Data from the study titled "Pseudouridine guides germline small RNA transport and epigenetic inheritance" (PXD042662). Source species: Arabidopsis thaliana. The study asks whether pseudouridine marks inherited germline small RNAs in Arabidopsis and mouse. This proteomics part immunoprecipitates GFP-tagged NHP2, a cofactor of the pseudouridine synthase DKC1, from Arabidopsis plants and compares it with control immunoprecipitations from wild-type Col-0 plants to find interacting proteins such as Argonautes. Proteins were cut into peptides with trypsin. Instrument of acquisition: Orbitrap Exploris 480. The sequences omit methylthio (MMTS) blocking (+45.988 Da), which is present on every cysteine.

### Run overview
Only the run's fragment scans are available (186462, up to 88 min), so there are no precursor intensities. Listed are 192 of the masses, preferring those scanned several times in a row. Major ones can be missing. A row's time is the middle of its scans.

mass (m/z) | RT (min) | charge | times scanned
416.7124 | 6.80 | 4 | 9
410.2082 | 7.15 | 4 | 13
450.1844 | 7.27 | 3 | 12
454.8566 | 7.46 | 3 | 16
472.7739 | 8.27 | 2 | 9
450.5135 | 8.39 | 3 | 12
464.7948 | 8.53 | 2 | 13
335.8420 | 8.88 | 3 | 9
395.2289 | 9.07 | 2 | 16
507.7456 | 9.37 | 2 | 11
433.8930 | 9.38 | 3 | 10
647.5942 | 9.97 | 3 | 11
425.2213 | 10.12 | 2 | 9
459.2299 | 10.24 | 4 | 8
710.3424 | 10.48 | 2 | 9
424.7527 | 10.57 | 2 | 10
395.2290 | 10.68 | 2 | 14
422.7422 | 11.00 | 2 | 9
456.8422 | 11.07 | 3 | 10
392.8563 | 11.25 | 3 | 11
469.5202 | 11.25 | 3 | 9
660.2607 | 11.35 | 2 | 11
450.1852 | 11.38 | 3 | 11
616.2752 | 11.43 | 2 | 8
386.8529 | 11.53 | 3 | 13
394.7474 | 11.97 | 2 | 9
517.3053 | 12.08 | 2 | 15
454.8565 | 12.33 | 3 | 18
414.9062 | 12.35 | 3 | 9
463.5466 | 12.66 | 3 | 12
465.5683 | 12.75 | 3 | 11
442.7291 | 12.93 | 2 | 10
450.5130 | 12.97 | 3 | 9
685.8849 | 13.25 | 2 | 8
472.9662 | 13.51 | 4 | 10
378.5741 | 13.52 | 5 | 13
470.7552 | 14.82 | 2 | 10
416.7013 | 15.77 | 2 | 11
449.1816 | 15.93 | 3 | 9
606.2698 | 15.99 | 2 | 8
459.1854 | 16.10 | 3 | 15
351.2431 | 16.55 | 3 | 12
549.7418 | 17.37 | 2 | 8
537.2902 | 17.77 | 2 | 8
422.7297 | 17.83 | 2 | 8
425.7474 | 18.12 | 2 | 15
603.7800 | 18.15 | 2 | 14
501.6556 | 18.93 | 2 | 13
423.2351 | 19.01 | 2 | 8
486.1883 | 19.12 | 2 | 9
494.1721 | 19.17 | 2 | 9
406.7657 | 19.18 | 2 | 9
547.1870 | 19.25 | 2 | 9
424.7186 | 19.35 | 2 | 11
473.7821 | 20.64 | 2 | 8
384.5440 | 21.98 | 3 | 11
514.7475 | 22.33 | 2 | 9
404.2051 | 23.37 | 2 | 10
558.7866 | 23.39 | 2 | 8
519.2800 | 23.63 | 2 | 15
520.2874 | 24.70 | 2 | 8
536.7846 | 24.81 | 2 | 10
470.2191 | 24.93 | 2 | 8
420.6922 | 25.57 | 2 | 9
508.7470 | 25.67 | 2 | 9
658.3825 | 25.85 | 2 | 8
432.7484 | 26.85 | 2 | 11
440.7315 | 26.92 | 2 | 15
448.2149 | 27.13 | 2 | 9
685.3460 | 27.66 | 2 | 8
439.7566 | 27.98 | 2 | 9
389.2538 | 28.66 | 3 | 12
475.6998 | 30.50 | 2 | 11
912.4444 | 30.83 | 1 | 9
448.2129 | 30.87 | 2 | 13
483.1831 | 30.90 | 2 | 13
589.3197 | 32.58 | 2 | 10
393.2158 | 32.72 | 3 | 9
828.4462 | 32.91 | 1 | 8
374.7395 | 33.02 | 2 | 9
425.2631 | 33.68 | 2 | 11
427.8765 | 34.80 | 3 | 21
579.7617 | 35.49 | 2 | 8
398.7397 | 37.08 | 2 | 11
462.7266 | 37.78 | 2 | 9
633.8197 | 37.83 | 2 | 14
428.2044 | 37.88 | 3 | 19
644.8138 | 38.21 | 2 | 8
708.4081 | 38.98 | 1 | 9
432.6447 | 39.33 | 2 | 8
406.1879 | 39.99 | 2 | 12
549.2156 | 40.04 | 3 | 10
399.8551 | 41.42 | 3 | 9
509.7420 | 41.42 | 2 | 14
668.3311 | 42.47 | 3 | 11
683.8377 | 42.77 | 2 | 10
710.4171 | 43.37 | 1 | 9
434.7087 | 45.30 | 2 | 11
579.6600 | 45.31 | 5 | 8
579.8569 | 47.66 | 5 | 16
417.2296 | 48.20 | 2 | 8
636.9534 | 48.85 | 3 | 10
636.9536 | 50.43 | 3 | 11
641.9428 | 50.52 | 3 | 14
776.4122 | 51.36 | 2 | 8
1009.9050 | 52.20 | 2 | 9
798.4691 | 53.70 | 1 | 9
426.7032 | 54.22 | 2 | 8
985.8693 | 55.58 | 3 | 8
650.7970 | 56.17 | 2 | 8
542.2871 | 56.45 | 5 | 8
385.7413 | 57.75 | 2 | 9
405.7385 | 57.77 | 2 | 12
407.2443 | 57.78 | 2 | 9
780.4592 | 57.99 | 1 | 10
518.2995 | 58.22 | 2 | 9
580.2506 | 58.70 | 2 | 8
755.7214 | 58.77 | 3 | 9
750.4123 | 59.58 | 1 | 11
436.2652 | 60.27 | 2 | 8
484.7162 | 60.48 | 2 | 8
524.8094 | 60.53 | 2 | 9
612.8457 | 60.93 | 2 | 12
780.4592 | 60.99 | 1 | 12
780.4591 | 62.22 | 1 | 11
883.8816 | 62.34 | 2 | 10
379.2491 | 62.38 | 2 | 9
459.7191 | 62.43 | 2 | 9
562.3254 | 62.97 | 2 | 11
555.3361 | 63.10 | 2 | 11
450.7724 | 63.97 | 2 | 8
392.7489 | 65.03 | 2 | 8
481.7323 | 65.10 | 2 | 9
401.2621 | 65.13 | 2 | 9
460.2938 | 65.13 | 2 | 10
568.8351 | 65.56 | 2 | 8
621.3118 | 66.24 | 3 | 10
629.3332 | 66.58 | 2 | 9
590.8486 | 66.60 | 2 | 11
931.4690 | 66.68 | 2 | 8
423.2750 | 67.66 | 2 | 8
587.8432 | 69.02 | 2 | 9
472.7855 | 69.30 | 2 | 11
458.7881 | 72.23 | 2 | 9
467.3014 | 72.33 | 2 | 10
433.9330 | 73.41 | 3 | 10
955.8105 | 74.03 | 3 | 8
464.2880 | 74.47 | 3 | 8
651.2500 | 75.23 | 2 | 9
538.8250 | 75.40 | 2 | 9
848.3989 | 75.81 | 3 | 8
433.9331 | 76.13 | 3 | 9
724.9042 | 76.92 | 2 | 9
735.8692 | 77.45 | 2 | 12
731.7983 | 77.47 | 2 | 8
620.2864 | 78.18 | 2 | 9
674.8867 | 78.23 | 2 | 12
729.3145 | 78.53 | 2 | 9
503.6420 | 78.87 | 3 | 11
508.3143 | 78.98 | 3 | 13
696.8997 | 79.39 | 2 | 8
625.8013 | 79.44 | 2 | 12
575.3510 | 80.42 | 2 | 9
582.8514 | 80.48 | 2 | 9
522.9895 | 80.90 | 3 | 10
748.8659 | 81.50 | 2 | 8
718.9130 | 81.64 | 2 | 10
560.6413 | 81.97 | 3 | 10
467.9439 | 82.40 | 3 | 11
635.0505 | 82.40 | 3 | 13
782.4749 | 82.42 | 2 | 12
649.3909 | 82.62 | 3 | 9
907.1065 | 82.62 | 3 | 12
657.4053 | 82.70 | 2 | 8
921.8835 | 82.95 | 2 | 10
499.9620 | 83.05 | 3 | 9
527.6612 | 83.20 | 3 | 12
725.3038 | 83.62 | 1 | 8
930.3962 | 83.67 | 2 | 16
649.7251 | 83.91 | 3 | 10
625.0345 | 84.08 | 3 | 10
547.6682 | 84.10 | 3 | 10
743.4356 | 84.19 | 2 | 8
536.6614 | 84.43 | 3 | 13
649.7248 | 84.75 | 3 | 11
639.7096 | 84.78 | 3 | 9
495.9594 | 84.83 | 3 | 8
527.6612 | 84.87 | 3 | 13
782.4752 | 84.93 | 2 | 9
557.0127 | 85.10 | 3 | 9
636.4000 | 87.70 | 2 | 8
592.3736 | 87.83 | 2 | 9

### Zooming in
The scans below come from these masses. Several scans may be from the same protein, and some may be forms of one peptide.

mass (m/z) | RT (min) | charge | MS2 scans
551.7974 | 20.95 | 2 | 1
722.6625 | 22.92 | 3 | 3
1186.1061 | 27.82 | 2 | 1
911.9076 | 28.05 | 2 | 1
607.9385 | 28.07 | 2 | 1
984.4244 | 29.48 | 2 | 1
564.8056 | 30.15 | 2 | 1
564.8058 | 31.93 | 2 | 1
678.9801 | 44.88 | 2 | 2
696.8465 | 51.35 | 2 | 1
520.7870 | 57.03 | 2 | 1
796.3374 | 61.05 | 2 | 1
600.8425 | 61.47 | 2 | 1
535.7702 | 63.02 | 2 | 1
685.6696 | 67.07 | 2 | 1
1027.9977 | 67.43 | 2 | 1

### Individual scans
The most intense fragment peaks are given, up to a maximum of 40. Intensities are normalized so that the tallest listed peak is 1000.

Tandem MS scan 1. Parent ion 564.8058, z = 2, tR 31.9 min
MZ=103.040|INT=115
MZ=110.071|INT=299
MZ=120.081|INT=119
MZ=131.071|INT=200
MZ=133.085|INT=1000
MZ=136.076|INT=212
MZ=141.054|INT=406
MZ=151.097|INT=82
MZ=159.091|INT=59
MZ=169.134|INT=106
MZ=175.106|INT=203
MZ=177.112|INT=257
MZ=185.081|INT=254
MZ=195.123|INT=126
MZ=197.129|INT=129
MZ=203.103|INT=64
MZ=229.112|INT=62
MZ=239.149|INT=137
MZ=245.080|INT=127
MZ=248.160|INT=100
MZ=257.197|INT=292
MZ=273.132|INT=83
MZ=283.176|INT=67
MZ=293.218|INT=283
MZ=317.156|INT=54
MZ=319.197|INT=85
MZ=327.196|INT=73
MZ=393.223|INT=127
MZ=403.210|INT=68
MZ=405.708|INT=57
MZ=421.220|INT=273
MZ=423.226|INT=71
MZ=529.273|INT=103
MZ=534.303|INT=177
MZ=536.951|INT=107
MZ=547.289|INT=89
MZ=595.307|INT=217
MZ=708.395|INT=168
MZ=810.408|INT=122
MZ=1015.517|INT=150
Candidate: (+26.02)-LGSHIFEATK
Certainty: 0.60
Close rivals: another sequence or form (0.40)
Protein: Nucleolar protein 56 (At1g56110, A0A178WNA8), if the peptide is right
Matched peaks: 110.07: immonium H, 120.08: immonium F, 169.13: a2, 197.13: b2, 248.16: y2, 319.20: y3, 393.22: a4, 403.21: b4-H2O, 405.71: b7²⁺, 421.22: b4, 423.23: y7²⁺, 534.30: b5, 595.31: y5, 708.40: y6, 810.41: b7

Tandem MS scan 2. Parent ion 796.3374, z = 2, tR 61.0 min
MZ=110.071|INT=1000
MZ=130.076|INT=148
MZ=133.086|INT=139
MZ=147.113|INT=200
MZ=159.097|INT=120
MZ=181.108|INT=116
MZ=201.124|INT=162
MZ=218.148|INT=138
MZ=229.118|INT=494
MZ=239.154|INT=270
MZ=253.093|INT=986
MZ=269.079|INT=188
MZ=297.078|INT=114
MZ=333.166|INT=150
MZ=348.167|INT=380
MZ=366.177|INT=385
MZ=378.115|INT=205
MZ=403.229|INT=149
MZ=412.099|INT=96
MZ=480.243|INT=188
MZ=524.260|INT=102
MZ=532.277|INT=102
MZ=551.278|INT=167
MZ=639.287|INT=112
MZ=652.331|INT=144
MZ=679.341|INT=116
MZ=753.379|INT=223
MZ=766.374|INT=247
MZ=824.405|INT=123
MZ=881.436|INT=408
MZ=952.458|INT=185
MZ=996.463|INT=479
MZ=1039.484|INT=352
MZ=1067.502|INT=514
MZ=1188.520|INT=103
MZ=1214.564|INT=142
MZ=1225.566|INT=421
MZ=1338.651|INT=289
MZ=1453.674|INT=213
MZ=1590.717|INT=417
Candidate: IDCFADGATTAFGEK
Certainty: 0.90
Protein: Nucleolar protein 56 (At1g56110, A0A178WNA8)
Matched peaks: 147.11: y1, 201.12: a2, 229.12: b2, 378.12: b3, 412.10: int. DCF, 480.24: y4, 551.28: y5, 652.33: y6, 753.38: y7, 881.44: y9, 996.46: y10, 1067.50: y11, 1214.56: y12
Likely co-fragmented peptide: HDIWSWSFENAAK/2 at m/z 795.87, with 218.15: y2, 253.09: b2, 366.18: b3, 403.23: y4, 639.29: b5, 679.34: y6, 766.37: y7, 952.46: y8, 1039.48: y9, 1225.57: y10, 1338.65: y11, 1453.67: y12

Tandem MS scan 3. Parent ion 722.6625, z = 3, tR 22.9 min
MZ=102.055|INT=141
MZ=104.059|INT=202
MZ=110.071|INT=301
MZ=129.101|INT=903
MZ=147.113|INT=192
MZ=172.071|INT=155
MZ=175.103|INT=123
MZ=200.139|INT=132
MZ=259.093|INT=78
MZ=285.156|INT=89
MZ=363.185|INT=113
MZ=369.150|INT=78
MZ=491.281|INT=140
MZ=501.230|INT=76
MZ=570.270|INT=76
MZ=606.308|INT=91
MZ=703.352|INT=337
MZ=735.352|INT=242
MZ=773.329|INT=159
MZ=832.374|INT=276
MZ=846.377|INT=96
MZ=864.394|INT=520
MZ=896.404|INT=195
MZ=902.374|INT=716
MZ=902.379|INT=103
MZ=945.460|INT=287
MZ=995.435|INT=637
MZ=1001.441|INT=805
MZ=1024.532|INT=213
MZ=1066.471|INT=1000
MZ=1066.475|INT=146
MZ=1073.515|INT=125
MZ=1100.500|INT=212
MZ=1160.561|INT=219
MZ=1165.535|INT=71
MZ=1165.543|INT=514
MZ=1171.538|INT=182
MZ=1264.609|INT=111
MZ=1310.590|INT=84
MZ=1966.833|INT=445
Candidate: AKGEEEEEVVAMEEDKSEK
Certainty: 0.99
Protein: Nucleolar protein 56 (At1g56110, A0A178WNA8)
Matched peaks: 102.06: immonium E, 129.10: y1-H2O, 147.11: y1, 200.14: b2, 259.09: int. EE, 363.19: y3, 491.28: y4, 606.31: y5, 735.35: y6, 773.33: b7, 846.38: y7-H2O, 864.39: y7, 902.37: b8, 995.44: y8, 1001.44: b9, 1066.47: y9, 1100.50: b10, 1165.54: y10, 1171.54: b11, 1264.61: y11, 1966.83: y17

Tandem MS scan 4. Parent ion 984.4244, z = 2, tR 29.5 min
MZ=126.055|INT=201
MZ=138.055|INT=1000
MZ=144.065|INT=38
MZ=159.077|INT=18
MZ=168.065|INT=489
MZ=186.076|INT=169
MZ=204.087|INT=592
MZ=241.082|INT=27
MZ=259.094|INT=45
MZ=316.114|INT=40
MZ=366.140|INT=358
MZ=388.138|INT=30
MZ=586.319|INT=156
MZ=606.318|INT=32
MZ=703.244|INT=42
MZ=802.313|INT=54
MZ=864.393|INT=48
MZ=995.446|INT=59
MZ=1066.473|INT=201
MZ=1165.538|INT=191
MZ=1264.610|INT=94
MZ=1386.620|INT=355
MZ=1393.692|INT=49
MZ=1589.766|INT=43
Candidate: GEEEEEVVAMEEDKSEK selected as M+1
Certainty: 0.90
Protein: Nucleolar protein 56 (At1g56110, A0A178WNA8)
Matched peaks: 159.08: a2, 316.11: b3, 606.32: y5, 703.24: b6, 802.31: b7, 864.39: y7, 995.45: y8, 1066.47: y9, 1165.54: y10, 1264.61: y11

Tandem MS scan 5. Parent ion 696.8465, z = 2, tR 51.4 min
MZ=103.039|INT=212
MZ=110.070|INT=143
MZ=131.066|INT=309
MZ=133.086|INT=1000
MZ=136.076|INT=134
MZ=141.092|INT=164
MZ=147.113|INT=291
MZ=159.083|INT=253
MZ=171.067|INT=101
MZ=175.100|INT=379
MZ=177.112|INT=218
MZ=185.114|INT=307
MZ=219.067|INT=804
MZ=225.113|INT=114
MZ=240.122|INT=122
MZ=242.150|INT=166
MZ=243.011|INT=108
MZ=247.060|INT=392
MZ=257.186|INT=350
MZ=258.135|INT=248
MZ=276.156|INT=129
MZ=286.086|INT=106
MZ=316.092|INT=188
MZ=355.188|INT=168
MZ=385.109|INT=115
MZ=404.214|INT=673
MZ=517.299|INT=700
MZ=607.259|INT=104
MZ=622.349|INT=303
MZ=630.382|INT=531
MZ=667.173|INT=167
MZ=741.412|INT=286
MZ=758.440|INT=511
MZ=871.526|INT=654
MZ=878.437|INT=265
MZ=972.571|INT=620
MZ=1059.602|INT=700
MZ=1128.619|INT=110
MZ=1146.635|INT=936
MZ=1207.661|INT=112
Candidate: CPSSTLQILGAEK
Certainty: 0.99
Protein: Nucleolar protein 56 (At1g56110, A0A178WNA8)
Matched peaks: 147.11: y1, 242.15: int. LQ, 247.06: b2, 276.16: y2, 404.21: y4, 517.30: y5, 622.35: y12²⁺, 630.38: y6, 741.41: y7-NH3, 758.44: y7, 871.53: y8, 972.57: y9, 1059.60: y10, 1128.62: y11-H2O, 1146.64: y11

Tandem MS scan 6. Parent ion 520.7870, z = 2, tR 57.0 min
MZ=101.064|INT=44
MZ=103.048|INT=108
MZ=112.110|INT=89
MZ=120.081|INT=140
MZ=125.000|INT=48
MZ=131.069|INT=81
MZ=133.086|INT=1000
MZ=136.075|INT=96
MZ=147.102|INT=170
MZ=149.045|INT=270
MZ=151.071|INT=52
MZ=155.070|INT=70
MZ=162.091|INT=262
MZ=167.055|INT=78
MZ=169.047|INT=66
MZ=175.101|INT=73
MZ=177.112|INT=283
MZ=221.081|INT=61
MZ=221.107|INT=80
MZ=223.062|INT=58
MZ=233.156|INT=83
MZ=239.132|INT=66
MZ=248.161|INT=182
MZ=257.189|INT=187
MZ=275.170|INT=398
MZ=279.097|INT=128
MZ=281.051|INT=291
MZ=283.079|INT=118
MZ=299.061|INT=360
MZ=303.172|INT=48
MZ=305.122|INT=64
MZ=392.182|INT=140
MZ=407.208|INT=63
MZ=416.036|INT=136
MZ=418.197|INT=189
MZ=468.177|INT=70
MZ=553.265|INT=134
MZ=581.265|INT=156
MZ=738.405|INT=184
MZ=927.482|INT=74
Candidate: (+26.02)-LYDYLVTK
Certainty: 0.80
Close rivals: another sequence or form (0.20)
Protein: Nucleolar protein 56 (At1g56110, A0A178WNA8), if the peptide is right
Matched peaks: 112.11: a1, 136.08: immonium Y, 248.16: y2, 275.17: a2, 303.17: b2, 392.18: int. DYL, 418.20: b3, 553.27: a4, 581.27: b4, 738.41: y6

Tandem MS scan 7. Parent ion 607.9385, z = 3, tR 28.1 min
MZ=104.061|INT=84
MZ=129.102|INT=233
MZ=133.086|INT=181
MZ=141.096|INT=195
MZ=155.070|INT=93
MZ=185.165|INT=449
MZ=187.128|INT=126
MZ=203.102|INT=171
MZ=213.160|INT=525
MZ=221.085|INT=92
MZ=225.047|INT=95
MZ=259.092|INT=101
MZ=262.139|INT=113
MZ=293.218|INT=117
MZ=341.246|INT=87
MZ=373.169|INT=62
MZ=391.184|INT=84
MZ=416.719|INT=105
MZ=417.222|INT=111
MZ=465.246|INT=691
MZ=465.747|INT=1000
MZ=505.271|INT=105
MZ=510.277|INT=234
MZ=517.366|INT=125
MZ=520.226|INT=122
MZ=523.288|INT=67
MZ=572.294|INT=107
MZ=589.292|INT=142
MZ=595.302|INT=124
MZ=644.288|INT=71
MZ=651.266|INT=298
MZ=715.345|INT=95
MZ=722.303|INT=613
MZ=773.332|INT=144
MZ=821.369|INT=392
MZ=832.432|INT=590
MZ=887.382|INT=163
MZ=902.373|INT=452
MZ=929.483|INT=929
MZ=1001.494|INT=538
Compared with scan 3, this peptide measures about 344.17 Da lighter. Recurring here: that scan's b7 and b8. Moved by the same mass: scan 3's y5 to 262.14 (y2 here), y6 to 391.18 (y3 here), y7 to 520.23 (y4 here), y8 to 651.27 (y5 here), y9 to 722.30 (y6 here).
Candidate: AKGEEEEEVVAMEEDK
Certainty: 0.99
Protein: Nucleolar protein 56 (At1g56110, A0A178WNA8)
Matched peaks: 129.10: y1-H2O, 262.14: y2, 373.17: y3-H2O, 391.18: y3, 520.23: y4, 644.29: b6, 651.27: y5, 722.30: y6, 773.33: b7, 821.37: y7, 902.37: b8

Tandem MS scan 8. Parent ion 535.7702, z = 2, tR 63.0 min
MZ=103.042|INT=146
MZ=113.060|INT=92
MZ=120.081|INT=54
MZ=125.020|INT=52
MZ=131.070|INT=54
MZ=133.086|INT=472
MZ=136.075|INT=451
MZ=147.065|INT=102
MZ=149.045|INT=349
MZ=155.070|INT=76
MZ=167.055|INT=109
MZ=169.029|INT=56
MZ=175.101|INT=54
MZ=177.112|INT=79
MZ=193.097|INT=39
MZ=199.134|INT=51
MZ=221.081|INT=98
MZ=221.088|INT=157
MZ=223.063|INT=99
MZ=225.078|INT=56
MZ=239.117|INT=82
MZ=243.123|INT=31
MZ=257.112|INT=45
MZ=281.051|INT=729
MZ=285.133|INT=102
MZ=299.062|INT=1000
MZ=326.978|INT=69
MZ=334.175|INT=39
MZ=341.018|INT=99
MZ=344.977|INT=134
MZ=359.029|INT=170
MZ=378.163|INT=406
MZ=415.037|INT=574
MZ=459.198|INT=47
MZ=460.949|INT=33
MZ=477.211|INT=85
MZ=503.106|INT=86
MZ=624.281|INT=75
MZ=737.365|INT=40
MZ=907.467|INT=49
Candidate: YGLIFHSSF
Certainty: 0.85
Close rivals: another sequence or form (0.15)
Protein: Nucleolar protein 56 (At1g56110, A0A178WNA8)
Matched peaks: 120.08: immonium F, 136.08: immonium Y, 193.10: a2, 221.09: b2, 334.18: b3, 459.20: y4-H2O, 477.21: y4, 624.28: y5, 737.37: y6, 907.47: y8

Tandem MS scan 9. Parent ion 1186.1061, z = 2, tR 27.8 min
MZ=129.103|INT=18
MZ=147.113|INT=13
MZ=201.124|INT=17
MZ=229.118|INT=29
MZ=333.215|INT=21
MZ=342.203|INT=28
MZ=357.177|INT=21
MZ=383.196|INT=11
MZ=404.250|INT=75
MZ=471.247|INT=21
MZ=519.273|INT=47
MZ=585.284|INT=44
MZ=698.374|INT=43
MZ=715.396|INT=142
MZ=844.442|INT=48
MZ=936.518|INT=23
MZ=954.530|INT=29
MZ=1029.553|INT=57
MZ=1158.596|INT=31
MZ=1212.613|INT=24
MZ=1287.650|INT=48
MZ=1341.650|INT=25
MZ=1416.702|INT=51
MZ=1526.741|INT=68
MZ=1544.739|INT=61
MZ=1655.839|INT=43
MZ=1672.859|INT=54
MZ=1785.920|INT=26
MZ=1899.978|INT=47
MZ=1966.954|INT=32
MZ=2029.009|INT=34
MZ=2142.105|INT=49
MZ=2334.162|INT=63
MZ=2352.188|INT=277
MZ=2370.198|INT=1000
Candidate: EVIENLKQEEEGKEPVDASVK selected as M+1
Certainty: 0.99
Protein: Nucleolar protein 56 (At1g56110, A0A178WNA8)
Matched peaks: 129.10: y1-H2O, 147.11: y1, 201.12: a2, 229.12: b2, 333.22: y3, 342.20: b3, 357.18: int. IEN, 383.20: int. PVDA, 404.25: y4, 471.25: b4, 519.27: y5, 585.28: b5, 698.37: b6, 715.40: y7, 844.44: y8, 936.52: b8-H2O, 954.53: b8, 1029.55: y10, 1158.60: y11, 1212.61: b10, 1287.65: y12, 1341.65: b11, 1416.70: y13, 1526.74: b13, 1544.74: y14, 1655.84: b14, 1672.86: y15, 1785.92: y16, 1899.98: y17, 1966.95: b17, 2029.01: y18, 2142.11: y19, 2370.20: p

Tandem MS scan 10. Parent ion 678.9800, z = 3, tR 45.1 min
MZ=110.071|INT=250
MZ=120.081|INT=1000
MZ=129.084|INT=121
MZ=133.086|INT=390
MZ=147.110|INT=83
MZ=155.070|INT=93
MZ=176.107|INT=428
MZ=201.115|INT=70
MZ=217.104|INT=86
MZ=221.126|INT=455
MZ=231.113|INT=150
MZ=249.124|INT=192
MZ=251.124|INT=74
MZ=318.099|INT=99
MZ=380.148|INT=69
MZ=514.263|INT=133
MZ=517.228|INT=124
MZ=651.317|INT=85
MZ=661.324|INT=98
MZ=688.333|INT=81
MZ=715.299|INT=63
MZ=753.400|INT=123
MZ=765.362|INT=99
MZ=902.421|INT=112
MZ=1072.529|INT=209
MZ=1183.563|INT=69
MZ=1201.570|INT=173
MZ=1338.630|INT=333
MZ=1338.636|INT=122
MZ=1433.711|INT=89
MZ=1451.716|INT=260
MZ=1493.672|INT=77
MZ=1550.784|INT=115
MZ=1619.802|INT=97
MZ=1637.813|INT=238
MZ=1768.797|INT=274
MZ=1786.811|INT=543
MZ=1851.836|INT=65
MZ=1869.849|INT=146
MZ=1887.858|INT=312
Candidate: FTCSVLHEGLHNHHTEK
Certainty: 0.99
Matched peaks: 110.07: immonium H, 120.08: immonium F, 221.13: a2, 231.11: b2-H2O, 249.12: b2, 514.26: y4, 651.32: y5, 765.36: y6, 902.42: y7, 1072.53: y9, 1183.56: y10-H2O, 1201.57: y10, 1338.63: y11, 1433.71: y12-H2O, 1451.72: y12, 1550.78: y13, 1619.80: y14-H2O, 1637.81: y14, 1768.80: y15-H2O, 1786.81: y15, 1869.85: y16-H2O, 1887.86: y16

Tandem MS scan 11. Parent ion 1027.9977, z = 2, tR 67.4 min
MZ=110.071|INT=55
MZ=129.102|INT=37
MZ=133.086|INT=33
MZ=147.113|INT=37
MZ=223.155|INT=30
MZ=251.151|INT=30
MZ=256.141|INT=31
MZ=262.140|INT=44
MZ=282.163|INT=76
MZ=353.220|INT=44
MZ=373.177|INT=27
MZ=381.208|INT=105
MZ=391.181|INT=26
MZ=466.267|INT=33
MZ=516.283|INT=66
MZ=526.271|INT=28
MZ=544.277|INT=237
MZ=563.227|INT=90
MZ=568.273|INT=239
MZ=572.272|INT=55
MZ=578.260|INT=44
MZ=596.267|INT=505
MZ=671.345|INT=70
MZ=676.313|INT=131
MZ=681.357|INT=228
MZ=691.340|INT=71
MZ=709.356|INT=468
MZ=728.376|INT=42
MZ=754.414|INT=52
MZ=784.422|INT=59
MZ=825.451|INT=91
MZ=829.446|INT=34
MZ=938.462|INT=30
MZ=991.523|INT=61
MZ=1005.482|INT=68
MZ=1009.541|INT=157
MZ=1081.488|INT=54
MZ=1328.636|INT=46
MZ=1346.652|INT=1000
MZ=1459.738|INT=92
Candidate: LTEDHIPMLTEVLGDEDK
Certainty: 0.90
Protein: Nucleolar protein 56 (At1g56110, A0A178WNA8)
Matched peaks: 110.07: immonium H, 129.10: y1-H2O, 147.11: y1, 223.16: int. HI-CO, 251.15: int. HI, 262.14: y2, 373.18: y3-H2O, 391.18: y3, 563.23: y5, 568.27: a5, 572.27: int. PMLTE, 578.26: b5-H2O, 596.27: b5, 671.35: int. PMLTEV, 676.31: y6, 681.36: a6, 691.34: b6-H2O, 709.36: b6, 1005.48: y9, 1328.64: y12-H2O, 1346.65: y12, 1459.74: y13

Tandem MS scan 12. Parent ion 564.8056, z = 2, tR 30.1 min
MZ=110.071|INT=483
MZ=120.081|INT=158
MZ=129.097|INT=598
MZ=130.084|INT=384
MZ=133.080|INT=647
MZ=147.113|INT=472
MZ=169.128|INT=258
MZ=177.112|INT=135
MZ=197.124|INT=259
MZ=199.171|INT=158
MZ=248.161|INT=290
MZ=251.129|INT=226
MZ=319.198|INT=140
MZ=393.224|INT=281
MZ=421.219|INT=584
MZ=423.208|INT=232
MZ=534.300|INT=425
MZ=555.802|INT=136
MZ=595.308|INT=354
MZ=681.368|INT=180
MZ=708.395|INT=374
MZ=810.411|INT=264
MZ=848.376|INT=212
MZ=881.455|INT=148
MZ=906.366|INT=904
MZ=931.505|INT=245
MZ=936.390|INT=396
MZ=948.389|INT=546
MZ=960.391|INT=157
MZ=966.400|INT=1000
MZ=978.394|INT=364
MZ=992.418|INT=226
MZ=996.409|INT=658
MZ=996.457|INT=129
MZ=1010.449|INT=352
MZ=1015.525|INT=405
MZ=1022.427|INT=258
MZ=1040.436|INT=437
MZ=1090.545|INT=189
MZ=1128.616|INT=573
Candidate: (+26.02)-LGSHIFEATK
Certainty: 0.25
Close rivals: another sequence or form (0.75)
Protein: Nucleolar protein 56 (At1g56110, A0A178WNA8), if the peptide is right
Matched peaks: 110.07: immonium H, 120.08: immonium F, 130.08: y1-NH3, 147.11: y1, 248.16: y2, 319.20: y3, 393.22: a4, 421.22: b4, 534.30: b5, 555.80: p-H2O²⁺, 595.31: y5, 681.37: b6, 708.40: y6, 810.41: b7, 881.46: b8

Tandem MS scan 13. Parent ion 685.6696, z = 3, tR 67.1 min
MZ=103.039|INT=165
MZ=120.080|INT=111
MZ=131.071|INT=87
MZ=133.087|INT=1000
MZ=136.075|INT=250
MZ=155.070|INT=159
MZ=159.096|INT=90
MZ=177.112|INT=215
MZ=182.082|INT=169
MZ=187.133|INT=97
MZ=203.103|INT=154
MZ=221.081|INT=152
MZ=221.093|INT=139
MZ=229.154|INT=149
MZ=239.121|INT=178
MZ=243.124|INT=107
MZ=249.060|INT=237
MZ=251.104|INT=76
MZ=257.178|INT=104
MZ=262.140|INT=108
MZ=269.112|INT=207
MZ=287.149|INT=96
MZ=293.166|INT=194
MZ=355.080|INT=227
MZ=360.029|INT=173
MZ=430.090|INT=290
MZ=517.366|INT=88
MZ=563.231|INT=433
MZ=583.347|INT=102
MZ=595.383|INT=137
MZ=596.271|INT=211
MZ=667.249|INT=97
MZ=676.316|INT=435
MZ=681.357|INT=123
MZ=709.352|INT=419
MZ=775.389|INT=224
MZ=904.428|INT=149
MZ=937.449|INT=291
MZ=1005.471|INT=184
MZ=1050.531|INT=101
The same neutral mass as scan 11, in a different charge state and at about the same time. The peaks in common include that scan's b5, b6, y2, y5, y6 and y9.
Candidate: LTEDHIPMLTEVLGDEDK
Certainty: 0.99
Protein: Nucleolar protein 56 (At1g56110, A0A178WNA8)
Matched peaks: 262.14: y2, 563.23: y5, 596.27: b5, 676.32: y6, 681.36: a6, 709.35: b6, 775.39: y7, 904.43: y8, 937.45: b8, 1005.47: y9, 1050.53: b9

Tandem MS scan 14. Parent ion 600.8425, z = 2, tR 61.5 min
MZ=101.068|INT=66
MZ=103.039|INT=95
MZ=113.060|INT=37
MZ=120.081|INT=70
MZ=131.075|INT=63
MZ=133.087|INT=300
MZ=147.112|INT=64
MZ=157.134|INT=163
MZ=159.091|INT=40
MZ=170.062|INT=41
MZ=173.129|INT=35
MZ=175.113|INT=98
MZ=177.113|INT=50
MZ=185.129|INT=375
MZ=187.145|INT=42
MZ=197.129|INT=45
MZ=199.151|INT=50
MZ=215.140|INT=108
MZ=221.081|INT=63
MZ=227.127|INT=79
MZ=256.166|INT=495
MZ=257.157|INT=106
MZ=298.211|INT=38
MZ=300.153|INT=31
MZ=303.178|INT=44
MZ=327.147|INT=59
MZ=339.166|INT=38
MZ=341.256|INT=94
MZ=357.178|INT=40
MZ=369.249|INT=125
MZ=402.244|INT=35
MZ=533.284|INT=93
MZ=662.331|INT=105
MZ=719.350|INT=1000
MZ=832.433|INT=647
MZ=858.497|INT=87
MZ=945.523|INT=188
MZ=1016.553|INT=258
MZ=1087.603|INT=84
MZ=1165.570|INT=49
Candidate: LAALIGEMVGAR
Certainty: 0.99
Protein: Nucleolar protein 56 (At1g56110, A0A178WNA8)
Matched peaks: 157.13: a2, 185.13: b2, 256.17: b3, 298.21: int. ALI, 300.15: int. IGE, 303.18: y3, 341.26: a4, 369.25: b4, 402.24: y4, 533.28: y5, 662.33: y6, 719.35: y7, 832.43: y8, 945.52: y9, 1016.55: y10, 1087.60: y11

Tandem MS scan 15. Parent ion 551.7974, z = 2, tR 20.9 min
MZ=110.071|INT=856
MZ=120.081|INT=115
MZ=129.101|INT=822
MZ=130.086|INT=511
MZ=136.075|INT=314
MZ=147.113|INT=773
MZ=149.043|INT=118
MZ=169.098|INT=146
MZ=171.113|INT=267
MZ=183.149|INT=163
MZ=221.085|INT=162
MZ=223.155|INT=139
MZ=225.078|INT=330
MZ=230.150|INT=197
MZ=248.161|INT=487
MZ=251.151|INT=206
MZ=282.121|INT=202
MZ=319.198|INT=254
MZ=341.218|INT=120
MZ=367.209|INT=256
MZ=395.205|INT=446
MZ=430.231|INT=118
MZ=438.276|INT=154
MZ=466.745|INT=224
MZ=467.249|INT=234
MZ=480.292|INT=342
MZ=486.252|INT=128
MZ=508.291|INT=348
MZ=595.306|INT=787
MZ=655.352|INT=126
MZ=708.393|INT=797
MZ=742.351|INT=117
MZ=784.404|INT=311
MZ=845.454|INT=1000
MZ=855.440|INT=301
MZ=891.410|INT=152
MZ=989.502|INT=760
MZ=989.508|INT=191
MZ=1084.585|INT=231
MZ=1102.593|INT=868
Candidate: LGSHIFEATK
Certainty: 0.99
Protein: Nucleolar protein 56 (At1g56110, A0A178WNA8)
Matched peaks: 110.07: immonium H, 120.08: immonium F, 129.10: y1-H2O, 130.09: y1-NH3, 147.11: y1, 171.11: b2, 223.16: int. HI-CO, 230.15: a3, 248.16: y2, 251.15: int. HI, 282.12: int. GSH, 319.20: y3, 367.21: a4, 395.21: b4, 430.23: y4-H2O, 466.75: y8²⁺, 467.25: y8²⁺+i, 480.29: a5, 486.25: y9-H2O²⁺, 508.29: b5, 595.31: y5, 655.35: b6, 708.39: y6, 784.40: b7, 845.45: y7, 855.44: b8, 989.51: y9, 1102.59: p

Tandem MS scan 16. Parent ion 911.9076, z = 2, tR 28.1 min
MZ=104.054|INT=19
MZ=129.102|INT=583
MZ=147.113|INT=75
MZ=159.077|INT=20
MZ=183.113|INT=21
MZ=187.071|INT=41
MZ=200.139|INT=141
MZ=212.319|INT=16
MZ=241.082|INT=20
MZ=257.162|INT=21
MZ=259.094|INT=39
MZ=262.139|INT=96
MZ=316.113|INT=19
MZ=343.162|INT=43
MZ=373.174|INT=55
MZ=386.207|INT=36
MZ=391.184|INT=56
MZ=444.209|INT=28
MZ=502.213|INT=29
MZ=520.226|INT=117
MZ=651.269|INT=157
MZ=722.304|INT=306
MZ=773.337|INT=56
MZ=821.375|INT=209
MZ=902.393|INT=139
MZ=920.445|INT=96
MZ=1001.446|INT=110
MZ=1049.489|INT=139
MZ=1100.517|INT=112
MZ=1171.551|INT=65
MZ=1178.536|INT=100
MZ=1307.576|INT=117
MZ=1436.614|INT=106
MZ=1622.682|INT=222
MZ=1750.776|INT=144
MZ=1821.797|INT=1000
Candidate: AKGEEEEEVVAMEEDK selected as M+1
Certainty: 0.99
Protein: Nucleolar protein 56 (At1g56110, A0A178WNA8)
Matched peaks: 104.05: immonium M, 129.10: y1-H2O, 147.11: y1, 159.08: int. GE-CO, 183.11: b2-NH3, 187.07: int. GE, 200.14: b2, 241.08: int. EE-H2O, 257.16: b3, 259.09: int. EE, 262.14: y2, 316.11: int. GEE, 373.17: y3-H2O, 386.21: b4, 391.18: y3, 444.21: int. KGEE, 502.21: y4-H2O, 520.23: y4, 651.27: y5, 722.30: y6, 773.34: b7, 821.38: y7, 920.45: y8, 1001.45: b9, 1049.49: y9, 1100.52: b10, 1171.55: b11, 1178.54: y10, 1307.58: y11, 1436.61: y12, 1622.68: y14, 1750.78: y15

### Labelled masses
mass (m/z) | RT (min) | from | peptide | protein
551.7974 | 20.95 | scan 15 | LGSHIFEATK | Nucleolar protein 56 (A0A178WNA8)
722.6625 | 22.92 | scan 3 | AKGEEEEEVVAMEEDKSEK | Nucleolar protein 56 (A0A178WNA8)
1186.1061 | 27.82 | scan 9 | EVIENLKQEEEGKEPVDASVK selected as M+1 | Nucleolar protein 56 (A0A178WNA8)
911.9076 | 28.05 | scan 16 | AKGEEEEEVVAMEEDK selected as M+1 | Nucleolar protein 56 (A0A178WNA8)
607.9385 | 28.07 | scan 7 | AKGEEEEEVVAMEEDK | Nucleolar protein 56 (A0A178WNA8)
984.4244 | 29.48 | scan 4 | GEEEEEVVAMEEDKSEK selected as M+1 | Nucleolar protein 56 (A0A178WNA8)
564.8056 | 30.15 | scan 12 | (+26.02)-LGSHIFEATK (only a guess) | Nucleolar protein 56 (A0A178WNA8), if the peptide is right
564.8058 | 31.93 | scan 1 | (+26.02)-LGSHIFEATK (uncertain) | Nucleolar protein 56 (A0A178WNA8), if the peptide is right
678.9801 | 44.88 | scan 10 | FTCSVLHEGLHNHHTEK | -
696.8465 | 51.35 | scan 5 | CPSSTLQILGAEK | Nucleolar protein 56 (A0A178WNA8)
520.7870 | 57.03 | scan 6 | (+26.02)-LYDYLVTK (uncertain) | Nucleolar protein 56 (A0A178WNA8), if the peptide is right
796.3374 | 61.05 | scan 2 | IDCFADGATTAFGEK | Nucleolar protein 56 (A0A178WNA8)
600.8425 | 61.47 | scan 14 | LAALIGEMVGAR | Nucleolar protein 56 (A0A178WNA8)
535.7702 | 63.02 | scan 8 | YGLIFHSSF | Nucleolar protein 56 (A0A178WNA8)
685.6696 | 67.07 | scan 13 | LTEDHIPMLTEVLGDEDK | Nucleolar protein 56 (A0A178WNA8)
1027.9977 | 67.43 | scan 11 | LTEDHIPMLTEVLGDEDK | Nucleolar protein 56 (A0A178WNA8)

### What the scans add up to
- Scans 2, 3, 4, 5, 7, 8, 9, 11, 13, 14, 15 and 16: 10 peptides of Nucleolar protein 56 (At1g56110, A0A178WNA8). These scans cover residues 103-112, 226-243, 299-310, 324-336, 351-359, 385-399, 426-446 and 453-471 of its 522 residues. Scans 1, 6 and 12 may belong here too.